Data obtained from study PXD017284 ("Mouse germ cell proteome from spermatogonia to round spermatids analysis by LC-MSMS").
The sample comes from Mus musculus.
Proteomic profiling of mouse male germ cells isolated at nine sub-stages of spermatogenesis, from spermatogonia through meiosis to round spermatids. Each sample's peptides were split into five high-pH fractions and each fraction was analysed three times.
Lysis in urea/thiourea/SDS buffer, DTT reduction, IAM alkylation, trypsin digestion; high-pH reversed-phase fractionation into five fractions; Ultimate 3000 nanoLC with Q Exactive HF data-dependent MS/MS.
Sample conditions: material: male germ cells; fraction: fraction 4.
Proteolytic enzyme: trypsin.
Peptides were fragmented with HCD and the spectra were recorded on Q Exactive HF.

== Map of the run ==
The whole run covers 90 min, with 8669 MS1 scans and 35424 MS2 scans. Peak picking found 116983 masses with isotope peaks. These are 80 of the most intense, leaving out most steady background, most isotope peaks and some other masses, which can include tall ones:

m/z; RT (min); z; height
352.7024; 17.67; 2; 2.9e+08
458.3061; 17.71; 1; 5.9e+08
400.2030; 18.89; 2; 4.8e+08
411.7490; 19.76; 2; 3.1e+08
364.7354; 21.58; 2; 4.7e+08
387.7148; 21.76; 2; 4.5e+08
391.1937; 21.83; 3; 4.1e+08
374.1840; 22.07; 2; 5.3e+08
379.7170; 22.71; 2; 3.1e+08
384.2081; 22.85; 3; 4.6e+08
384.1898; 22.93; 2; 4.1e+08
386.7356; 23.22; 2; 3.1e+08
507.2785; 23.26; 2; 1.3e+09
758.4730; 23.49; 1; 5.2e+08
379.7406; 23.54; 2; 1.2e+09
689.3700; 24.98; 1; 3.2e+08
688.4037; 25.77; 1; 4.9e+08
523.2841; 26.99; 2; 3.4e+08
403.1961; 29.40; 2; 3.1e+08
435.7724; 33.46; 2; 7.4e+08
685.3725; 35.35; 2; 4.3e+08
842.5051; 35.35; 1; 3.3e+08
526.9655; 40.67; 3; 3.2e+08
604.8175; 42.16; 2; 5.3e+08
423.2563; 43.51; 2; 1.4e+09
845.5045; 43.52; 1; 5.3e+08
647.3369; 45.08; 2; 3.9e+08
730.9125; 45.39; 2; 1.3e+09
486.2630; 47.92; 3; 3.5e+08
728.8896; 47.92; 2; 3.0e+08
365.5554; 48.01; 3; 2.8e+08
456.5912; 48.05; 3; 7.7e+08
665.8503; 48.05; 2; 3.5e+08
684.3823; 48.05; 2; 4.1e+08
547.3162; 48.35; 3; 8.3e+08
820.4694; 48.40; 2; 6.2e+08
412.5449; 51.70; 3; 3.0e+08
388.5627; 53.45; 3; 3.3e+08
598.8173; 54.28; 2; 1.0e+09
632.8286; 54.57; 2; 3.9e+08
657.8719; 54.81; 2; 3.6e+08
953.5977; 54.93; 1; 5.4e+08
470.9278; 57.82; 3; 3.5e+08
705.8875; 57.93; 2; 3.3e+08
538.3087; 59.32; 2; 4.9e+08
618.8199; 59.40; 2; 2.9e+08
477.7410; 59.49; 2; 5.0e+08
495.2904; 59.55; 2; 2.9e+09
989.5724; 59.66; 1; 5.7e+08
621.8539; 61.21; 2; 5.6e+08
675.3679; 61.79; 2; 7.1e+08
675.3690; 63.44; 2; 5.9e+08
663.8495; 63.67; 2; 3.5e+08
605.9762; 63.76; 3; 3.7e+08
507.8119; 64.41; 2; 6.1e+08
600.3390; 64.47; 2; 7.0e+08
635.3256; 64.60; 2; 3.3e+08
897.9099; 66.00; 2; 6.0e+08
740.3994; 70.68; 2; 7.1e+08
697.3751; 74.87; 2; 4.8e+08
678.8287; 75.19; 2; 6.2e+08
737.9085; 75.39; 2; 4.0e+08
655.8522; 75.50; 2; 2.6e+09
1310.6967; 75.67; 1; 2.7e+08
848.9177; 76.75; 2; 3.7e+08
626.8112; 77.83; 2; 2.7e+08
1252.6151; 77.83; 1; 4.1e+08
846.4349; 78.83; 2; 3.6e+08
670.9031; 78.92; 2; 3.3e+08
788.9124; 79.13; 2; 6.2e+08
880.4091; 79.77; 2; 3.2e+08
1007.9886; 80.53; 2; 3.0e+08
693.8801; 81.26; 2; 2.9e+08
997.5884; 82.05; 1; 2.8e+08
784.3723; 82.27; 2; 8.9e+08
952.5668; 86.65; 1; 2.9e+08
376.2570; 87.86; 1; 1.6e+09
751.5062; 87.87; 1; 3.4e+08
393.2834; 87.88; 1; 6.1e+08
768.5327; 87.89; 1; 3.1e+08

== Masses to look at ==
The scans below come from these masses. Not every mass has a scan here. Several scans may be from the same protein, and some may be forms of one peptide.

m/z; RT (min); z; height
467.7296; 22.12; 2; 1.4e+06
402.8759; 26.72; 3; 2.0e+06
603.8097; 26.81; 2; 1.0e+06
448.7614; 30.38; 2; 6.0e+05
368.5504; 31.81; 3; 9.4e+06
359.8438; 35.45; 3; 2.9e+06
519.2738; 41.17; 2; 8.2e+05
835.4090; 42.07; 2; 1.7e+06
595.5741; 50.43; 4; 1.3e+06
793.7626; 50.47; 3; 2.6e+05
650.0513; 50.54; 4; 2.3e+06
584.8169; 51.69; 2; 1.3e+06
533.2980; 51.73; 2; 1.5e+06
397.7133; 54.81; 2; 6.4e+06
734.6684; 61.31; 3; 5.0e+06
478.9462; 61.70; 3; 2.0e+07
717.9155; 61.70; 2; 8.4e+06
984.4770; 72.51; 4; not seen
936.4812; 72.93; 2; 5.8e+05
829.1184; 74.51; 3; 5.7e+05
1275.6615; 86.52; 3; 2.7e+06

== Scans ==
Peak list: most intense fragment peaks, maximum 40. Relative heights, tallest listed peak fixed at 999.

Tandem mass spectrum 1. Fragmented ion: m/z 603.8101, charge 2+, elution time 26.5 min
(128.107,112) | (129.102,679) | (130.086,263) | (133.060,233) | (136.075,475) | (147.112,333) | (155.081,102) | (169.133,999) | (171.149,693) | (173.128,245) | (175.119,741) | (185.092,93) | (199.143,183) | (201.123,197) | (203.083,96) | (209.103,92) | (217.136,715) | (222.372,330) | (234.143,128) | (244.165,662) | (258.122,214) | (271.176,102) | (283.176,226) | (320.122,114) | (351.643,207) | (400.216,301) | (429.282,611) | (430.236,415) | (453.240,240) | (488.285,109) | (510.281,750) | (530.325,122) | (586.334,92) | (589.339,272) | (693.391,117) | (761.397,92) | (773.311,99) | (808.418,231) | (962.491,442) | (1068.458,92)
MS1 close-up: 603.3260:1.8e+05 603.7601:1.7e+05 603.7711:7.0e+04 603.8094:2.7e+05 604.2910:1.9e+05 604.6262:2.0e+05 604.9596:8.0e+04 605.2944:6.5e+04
Fragment assignments: 129.10 y1-H2O, 130.09 y1-NH3, 136.08 imm(Y), 147.11 y1, 217.14 a2, 283.18 int. PGK, 429.28 y4, 453.24 y8 2+, 530.33 y5, 693.39 y6, 808.42 y7, 962.49 y9
Interpretation: IMGPN(deam)YTPGKK
Match probability: 0.99
Protein: Elongation factor 2 (Eef2, P58252)

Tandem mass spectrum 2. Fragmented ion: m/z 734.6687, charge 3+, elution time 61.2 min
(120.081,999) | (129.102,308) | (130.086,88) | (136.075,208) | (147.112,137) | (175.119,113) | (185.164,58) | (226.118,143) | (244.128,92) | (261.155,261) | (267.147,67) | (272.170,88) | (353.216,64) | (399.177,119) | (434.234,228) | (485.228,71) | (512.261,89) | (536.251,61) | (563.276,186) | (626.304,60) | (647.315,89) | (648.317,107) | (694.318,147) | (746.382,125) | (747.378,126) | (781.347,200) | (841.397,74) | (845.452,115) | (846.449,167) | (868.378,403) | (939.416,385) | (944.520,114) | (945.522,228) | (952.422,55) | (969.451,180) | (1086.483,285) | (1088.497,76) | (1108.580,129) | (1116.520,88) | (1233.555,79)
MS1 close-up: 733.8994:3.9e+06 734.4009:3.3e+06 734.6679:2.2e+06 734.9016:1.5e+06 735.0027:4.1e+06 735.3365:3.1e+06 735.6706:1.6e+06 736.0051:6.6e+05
Fragment assignments: 120.08 imm(F), 175.12 y1, 399.18 b3, 434.23 y4, 485.23 b8 2+, 512.26 b4, 563.28 y5, 626.30 b5, 694.32 y6, 781.35 y7, 841.40 b7, 868.38 y8, 939.42 y9, 952.42 b8-NH3, 969.45 b8, 1086.48 y10, 1116.52 b9, 1233.56 y11
Interpretation: FNHLNTNQFFASSMEGTTR
Match probability: 0.99
Protein: DNA damage-binding protein 2 (Ddb2, Q99J79)

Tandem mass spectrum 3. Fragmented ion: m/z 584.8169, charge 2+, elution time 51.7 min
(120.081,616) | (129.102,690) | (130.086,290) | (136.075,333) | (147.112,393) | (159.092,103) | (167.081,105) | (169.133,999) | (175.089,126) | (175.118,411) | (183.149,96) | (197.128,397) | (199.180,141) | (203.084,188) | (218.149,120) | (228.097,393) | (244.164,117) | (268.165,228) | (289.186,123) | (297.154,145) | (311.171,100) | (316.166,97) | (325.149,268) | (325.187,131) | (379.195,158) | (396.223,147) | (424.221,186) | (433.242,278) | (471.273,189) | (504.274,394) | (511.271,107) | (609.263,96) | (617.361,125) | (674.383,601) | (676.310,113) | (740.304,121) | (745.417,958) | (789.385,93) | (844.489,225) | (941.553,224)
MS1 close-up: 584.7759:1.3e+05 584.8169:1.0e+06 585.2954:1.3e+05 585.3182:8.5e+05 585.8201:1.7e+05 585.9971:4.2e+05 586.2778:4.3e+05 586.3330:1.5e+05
Fragment assignments: 129.10 y1-H2O, 130.09 y1-NH3, 147.11 y1, 169.13 int. PV-CO, 197.13 int. PV, 218.15 y2, 228.10 b2, 268.17 int. PVA, 289.19 y3, 297.15 a3, 311.17 int. NPV, 325.15 b3, 325.19 int. PVAG, 396.22 a4, 424.22 b4, 433.24 y5, 471.27 y11 2+, 504.27 y6, 617.36 y7, 674.38 y8, 745.42 y9, 844.49 y10
Interpretation: (ac)-ANPVAGIAGSAAK
Match probability: 0.99
Protein: GAS2-like protein 1 (Gas2l1, Q8JZP9)

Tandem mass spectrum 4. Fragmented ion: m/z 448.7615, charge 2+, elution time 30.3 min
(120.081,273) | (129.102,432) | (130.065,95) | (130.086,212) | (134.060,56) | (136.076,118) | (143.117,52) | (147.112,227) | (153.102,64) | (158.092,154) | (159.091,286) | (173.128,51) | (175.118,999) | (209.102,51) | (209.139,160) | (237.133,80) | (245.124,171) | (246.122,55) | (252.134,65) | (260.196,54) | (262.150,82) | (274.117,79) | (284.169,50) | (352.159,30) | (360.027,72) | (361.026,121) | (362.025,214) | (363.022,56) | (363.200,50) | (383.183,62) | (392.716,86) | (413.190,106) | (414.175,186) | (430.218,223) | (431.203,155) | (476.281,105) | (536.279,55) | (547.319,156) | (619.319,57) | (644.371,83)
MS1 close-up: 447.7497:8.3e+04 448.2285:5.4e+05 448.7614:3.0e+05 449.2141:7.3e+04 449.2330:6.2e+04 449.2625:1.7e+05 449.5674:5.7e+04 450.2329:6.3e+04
Fragment assignments: 129.10 y1-H2O, 130.09 y1-NH3, 147.11 y1, 209.14 a2, 237.13 b2, 260.20 y2, 352.16 b3, 536.28 b5, 619.32 b6-H2O
Interpretation: HVDLATLK
Match probability: 0.98
Protein: V-type proton ATPase subunit S1 (Atp6ap1, Q9R1Q9)

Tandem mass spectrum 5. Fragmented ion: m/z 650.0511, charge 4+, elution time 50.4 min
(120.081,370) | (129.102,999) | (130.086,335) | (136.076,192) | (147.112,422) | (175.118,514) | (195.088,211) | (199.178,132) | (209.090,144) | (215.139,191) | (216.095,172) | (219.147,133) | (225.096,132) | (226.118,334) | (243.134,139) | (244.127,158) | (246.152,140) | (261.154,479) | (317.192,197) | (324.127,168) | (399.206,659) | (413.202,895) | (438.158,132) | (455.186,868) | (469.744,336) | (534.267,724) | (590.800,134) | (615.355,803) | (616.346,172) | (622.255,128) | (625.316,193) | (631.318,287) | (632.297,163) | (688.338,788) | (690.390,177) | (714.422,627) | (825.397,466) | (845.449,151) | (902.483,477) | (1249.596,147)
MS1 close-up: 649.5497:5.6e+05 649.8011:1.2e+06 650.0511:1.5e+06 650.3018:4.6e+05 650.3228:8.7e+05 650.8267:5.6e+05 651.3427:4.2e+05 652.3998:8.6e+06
Fragment assignments: 120.08 imm(F), 129.10 y1-H2O, 130.09 y1-NH3, 147.11 y1, 244.13 y2-NH3, 261.15 y2, 324.13 int. EGH, 413.20 b7 2+, 469.74 b8 2+, 534.27 b9 2+, 631.32 b5, 688.34 b6, 825.40 b7
Interpretation: RPTFEGHIEICPPGMSHSACSVNK
Match probability: 0.90
Protein: Serine/threonine-protein phosphatase 6 regulatory subunit 3 (Ppp6r3, Q922D4)

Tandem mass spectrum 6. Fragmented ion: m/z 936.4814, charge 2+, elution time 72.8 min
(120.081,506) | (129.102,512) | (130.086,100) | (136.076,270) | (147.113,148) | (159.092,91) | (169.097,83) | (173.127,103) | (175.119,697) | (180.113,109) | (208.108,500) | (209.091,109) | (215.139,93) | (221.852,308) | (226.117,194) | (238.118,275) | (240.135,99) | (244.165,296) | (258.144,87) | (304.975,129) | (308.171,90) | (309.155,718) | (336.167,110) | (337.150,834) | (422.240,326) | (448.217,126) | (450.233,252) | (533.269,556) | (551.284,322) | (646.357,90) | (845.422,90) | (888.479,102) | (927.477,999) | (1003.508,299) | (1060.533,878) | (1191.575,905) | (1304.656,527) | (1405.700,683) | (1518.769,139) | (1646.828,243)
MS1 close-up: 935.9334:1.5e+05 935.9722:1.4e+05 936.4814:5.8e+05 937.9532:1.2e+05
Fragment assignments: 175.12 y1, 208.11 b2-H2O, 209.09 b2-NH3, 215.14 int. IT, 226.12 b2, 336.17 b4-H2O, 337.15 b4-NH3, 448.22 y4, 450.23 b5-NH3, 551.28 b6-NH3, 927.48 parent-H2O 2+, 1003.51 y10, 1060.53 y11, 1191.58 y12, 1304.66 y13, 1405.70 y14, 1518.77 y15, 1646.83 y17
Interpretation: QPGAITLMGGGIQSLSADR
Match probability: 0.99
Protein: ADP-ribosylation factor-binding protein GGA2 (Gga2, Q6P5E6)

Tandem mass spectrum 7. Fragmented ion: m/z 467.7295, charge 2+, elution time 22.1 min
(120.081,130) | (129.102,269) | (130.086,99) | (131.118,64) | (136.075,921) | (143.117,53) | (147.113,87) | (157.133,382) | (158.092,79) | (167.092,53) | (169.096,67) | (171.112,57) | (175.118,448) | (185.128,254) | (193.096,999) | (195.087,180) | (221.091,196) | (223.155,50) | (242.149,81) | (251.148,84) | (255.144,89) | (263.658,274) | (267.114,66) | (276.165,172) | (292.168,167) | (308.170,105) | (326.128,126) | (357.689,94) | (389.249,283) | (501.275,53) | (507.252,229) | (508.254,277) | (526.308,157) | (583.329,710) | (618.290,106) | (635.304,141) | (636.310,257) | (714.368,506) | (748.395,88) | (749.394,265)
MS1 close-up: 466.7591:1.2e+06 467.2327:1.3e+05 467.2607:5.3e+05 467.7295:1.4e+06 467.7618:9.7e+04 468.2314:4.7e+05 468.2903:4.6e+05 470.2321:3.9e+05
Fragment assignments: 136.08 imm(Y), 158.09 y1-NH3, 167.09 int. GH-CO, 175.12 y1, 193.10 a2, 195.09 int. GH, 221.09 b2, 223.16 int. HL-CO, 251.15 int. HL, 255.14 y4-NH3 2+, 263.66 y4 2+, 276.17 y2, 292.17 y5 2+, 308.17 int. GHL, 326.13 int. MGH, 357.69 y6 2+, 389.25 y3, 526.31 y4, 583.33 y5, 714.37 y6
Interpretation: GYMGHLTR
Match probability: 0.99
Protein: Serine/threonine-protein phosphatase 6 regulatory subunit 3 (Ppp6r3, Q922D4) (or a close relative)

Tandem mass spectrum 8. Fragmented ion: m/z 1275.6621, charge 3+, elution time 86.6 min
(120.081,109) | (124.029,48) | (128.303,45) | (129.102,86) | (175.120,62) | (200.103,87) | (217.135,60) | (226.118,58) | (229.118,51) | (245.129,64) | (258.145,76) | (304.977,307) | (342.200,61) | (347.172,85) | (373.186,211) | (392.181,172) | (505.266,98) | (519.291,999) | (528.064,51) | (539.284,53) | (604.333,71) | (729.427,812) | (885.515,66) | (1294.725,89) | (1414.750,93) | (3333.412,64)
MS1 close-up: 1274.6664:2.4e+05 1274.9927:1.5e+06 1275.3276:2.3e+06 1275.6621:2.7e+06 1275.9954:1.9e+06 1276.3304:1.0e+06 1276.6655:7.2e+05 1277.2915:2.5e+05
Fragment assignments: 120.08 imm(F), 129.10 y1-H2O, 200.10 int. AQ, 217.14 int. PF-CO, 226.12 int. PQ, 229.12 int. DL, 245.13 int. PF, 258.15 y2-NH3, 342.20 int. DLL, 373.19 int. PFQ, 392.18 b3, 505.27 b4, 519.29 y4, 539.28 int. PVVQD, 604.33 b5, 729.43 y6, 885.52 y8, 1414.75 y13
Interpretation: YDLLVTPQQGNSEPVVQDLAQLVEEATGVPLPFQK picked at isotope +2
Match probability: 0.60
Protein: BAG family molecular chaperone regulator 1 (Bag1, Q60739), if the peptide is right

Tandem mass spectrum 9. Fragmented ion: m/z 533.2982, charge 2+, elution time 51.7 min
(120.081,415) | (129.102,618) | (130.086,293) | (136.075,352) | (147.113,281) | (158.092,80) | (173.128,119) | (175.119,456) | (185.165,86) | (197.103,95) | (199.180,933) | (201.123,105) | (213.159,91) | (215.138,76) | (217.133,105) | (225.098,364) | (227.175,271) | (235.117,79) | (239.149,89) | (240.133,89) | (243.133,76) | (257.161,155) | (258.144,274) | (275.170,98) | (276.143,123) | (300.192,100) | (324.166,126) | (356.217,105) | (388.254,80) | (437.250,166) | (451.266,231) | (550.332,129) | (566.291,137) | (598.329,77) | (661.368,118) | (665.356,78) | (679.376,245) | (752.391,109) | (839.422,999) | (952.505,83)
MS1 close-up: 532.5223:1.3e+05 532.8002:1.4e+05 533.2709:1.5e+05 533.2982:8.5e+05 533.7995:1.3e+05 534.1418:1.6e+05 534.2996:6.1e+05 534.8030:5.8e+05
Fragment assignments: 136.08 imm(Y), 158.09 y1-NH3, 173.13 int. IS-CO, 175.12 y1, 199.18 a2, 201.12 int. IS, 227.18 b2, 451.27 y3, 566.29 y4, 665.36 y5, 752.39 y6, 839.42 y7, 952.51 y8
Interpretation: LISSVDYLR
Match probability: 0.99
Protein: Dual serine/threonine and tyrosine protein kinase (Dstyk, Q6XUX1)

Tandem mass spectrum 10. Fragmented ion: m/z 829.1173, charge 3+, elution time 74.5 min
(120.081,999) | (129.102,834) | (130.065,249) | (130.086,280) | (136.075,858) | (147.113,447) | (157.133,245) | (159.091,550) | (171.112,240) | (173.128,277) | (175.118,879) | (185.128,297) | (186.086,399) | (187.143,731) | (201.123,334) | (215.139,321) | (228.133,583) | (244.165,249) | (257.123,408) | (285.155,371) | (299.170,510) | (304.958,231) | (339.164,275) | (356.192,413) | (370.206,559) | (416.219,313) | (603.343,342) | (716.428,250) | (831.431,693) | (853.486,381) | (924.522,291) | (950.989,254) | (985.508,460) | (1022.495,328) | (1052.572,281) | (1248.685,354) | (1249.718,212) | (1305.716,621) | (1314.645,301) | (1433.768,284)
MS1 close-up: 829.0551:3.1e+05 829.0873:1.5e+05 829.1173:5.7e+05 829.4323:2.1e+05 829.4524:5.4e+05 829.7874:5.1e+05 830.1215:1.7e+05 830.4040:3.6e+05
Fragment assignments: 157.13 a2, 175.12 y1, 185.13 b2, 257.12 int. ANA, 285.16 int. NAV, 299.17 b3, 356.19 int. QNL, 370.21 b4, 603.34 y5, 716.43 y6, 853.49 y7, 924.52 y8, 950.99 y17-NH3 2+, 1052.57 b10, 1305.72 y12, 1433.77 b14
Interpretation: IANAVVQNLEQGPVQAHISEVIR
Match probability: 0.99
Protein: Serine/threonine-protein phosphatase 6 regulatory subunit 2 (Ppp6r2, Q8R3Q2)

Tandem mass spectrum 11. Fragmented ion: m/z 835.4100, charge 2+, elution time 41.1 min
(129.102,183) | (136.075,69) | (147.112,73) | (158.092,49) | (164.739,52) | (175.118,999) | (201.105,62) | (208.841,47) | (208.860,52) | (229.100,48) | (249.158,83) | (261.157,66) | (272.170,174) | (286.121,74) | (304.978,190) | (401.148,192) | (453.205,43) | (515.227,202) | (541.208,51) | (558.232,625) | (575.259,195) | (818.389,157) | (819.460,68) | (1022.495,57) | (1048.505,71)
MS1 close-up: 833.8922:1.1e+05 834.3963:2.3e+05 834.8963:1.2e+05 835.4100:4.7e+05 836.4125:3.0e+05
Fragment assignments: -
Interpretation: not identified

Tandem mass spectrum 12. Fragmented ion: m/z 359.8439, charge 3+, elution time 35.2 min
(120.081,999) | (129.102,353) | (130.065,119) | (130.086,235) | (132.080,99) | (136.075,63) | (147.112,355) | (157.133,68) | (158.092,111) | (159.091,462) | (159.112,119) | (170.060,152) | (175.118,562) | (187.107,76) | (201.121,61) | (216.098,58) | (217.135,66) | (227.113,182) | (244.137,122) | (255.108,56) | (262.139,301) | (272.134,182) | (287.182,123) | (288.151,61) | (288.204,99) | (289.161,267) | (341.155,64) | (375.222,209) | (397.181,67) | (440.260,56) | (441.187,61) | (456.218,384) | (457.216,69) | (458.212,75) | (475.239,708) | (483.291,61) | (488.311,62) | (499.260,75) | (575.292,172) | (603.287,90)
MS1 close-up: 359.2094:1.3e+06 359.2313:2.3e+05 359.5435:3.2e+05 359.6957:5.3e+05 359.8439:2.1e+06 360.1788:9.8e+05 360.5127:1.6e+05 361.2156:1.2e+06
Fragment assignments: 120.08 imm(F), 158.09 y1-NH3, 159.09 imm(W), 175.12 y1, 227.11 b2-NH3, 244.14 b2, 272.13 y2-NH3, 289.16 y2, 341.16 b3-H2O, 456.22 b4, 458.21 y3-NH3, 475.24 y3, 575.29 a5, 603.29 b5
Interpretation: SRDPFWNR
Match probability: 0.99
Protein: Nuclear pore complex protein Nup155 (Nup155, Q99P88)

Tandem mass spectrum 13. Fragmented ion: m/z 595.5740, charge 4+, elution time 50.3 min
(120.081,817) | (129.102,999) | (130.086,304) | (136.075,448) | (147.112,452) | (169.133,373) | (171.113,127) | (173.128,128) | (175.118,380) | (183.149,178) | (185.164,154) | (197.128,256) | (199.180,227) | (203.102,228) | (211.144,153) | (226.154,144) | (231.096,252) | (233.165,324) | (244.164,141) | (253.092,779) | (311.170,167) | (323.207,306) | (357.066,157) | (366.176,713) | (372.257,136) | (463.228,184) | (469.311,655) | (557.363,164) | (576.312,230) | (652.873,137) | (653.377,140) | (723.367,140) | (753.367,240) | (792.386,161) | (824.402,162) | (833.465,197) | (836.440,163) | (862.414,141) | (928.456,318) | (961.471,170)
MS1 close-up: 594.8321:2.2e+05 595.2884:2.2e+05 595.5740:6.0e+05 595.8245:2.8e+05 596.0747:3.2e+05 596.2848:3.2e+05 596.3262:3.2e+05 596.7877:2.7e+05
Fragment assignments: 129.10 y1-H2O, 130.09 y1-NH3, 147.11 y1, 253.09 b2, 323.21 int. PPK, 366.18 b3, 372.26 y3, 463.23 b4, 469.31 y4, 576.31 b5, 652.87 y11 2+, 653.38 y11 2+ M+1, 792.39 b7, 833.47 y7-NH3
Interpretation: DHIPITDSPVVVQQHMLPPKK
Match probability: 0.90
Protein: Nuclear pore complex protein Nup155 (Nup155, Q99P88)

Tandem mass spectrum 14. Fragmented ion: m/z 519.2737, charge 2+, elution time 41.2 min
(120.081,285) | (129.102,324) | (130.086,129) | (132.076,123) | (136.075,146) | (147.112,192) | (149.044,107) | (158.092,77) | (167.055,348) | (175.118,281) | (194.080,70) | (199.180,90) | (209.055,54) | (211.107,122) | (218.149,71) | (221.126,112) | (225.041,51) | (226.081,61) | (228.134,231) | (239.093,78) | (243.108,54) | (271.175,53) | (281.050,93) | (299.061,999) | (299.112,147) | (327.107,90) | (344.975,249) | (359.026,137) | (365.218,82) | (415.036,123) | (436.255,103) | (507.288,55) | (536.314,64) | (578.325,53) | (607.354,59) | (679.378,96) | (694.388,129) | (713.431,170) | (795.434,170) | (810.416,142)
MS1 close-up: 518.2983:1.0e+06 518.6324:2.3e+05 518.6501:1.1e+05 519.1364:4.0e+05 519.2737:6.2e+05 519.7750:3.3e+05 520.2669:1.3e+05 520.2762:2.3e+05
Fragment assignments: 120.08 imm(F), 129.10 y1-H2O, 130.09 y1-NH3, 147.11 y1, 211.11 b2-NH3, 218.15 y2, 228.13 b2, 365.22 y3, 436.26 y4, 507.29 y5, 578.33 y6, 679.38 y7, 810.42 y8
Interpretation: VQMTAAAFAK
Match probability: 0.99
Protein: Inositol hexakisphosphate and diphosphoinositol-pentakisphosphate kinase 2 (Ppip5k2, Q6ZQB6) (or a close relative)

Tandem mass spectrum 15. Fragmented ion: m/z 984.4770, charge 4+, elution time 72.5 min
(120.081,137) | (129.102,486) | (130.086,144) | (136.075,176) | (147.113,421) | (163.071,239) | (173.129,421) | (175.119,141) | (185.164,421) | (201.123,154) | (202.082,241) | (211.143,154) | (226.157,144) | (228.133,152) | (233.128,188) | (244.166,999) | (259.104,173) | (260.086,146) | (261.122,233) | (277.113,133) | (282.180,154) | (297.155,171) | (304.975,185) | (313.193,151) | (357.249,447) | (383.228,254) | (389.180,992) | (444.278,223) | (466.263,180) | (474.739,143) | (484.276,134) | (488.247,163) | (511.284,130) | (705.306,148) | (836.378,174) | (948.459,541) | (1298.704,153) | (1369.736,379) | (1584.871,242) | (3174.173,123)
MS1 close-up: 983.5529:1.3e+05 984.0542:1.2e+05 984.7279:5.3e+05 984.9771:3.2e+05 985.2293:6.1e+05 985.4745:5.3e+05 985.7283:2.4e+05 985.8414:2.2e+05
Fragment assignments: -
Interpretation: unidentified

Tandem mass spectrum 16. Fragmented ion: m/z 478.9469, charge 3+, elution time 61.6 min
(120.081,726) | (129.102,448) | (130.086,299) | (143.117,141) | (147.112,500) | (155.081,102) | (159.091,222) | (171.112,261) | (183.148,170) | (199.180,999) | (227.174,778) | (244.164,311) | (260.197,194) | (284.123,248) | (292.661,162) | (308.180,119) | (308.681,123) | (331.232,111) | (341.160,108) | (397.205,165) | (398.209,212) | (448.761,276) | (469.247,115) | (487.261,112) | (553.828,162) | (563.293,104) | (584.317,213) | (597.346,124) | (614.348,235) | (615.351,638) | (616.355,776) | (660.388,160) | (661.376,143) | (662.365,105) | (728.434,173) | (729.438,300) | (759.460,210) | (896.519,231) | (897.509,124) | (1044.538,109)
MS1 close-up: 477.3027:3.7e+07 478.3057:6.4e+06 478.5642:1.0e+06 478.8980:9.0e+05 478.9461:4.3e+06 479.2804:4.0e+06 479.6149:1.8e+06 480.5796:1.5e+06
Fragment assignments: 129.10 y1-H2O, 130.09 y1-NH3, 143.12 a2, 147.11 y1, 171.11 b2, 260.20 y2, 448.76 y8 2+, 553.83 y10 2+, 597.35 y11 2+, 660.39 y6, 661.38 y13 2+, 759.46 y7, 896.52 y8
Interpretation: LGASPLHVDLATLK
Match probability: 0.98
Protein: V-type proton ATPase subunit S1 (Atp6ap1, Q9R1Q9)

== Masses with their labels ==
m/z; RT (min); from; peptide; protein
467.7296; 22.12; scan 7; GYMGHLTR; Ppp6r3 (or a close relative)
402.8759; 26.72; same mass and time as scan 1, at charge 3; IMGPN(deam)YTPGKK; Eef2
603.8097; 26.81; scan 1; IMGPN(deam)YTPGKK; Eef2
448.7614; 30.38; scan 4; HVDLATLK; Atp6ap1
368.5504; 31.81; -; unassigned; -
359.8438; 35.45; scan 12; SRDPFWNR; Nup155
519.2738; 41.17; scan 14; VQMTAAAFAK; Ppip5k2 (or a close relative)
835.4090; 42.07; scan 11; unassigned; -
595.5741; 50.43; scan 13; DHIPITDSPVVVQQHMLPPKK; Nup155
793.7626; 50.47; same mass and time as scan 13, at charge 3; DHIPITDSPVVVQQHMLPPKK; Nup155
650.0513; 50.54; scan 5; RPTFEGHIEICPPGMSHSACSVNK; Ppp6r3
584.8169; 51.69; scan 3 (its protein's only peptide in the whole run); (ac)-ANPVAGIAGSAAK; Gas2l1 (rests on one peptide)
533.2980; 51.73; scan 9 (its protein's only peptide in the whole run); LISSVDYLR; Dstyk (rests on one peptide)
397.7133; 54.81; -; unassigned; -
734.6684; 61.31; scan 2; FNHLNTNQFFASSMEGTTR; Ddb2
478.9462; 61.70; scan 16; LGASPLHVDLATLK; Atp6ap1
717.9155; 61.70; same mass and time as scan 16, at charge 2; LGASPLHVDLATLK; Atp6ap1
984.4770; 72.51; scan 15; unassigned; -
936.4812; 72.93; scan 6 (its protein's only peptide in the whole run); QPGAITLMGGGIQSLSADR; Gga2 (rests on one peptide)
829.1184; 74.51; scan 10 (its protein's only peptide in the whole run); IANAVVQNLEQGPVQAHISEVIR; Ppp6r2 (rests on one peptide)
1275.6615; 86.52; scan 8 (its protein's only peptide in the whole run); YDLLVTPQQGNSEPVVQDLAQLVEEATGVPLPFQK picked at isotope +2 (uncertain); Bag1, if the peptide is right (rests on one peptide)

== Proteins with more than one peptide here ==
- Scans 4 and 16: 2 peptides of V-type proton ATPase subunit S1 (Atp6ap1, Q9R1Q9). These scans cover residues 146-159 of its 463 residues.
- Scans 5 and 7: 2 peptides of Serine/threonine-protein phosphatase 6 regulatory subunit 3 (Ppp6r3, Q922D4). These scans cover residues 280-303 and 456-463 of its 844 residues. 1 of the peptides could also come from a close relative.
- Scans 12 and 13: 2 peptides of Nuclear pore complex protein Nup155 (Nup155, Q99P88). These scans cover residues 479-499 and 1309-1316 of its 1391 residues.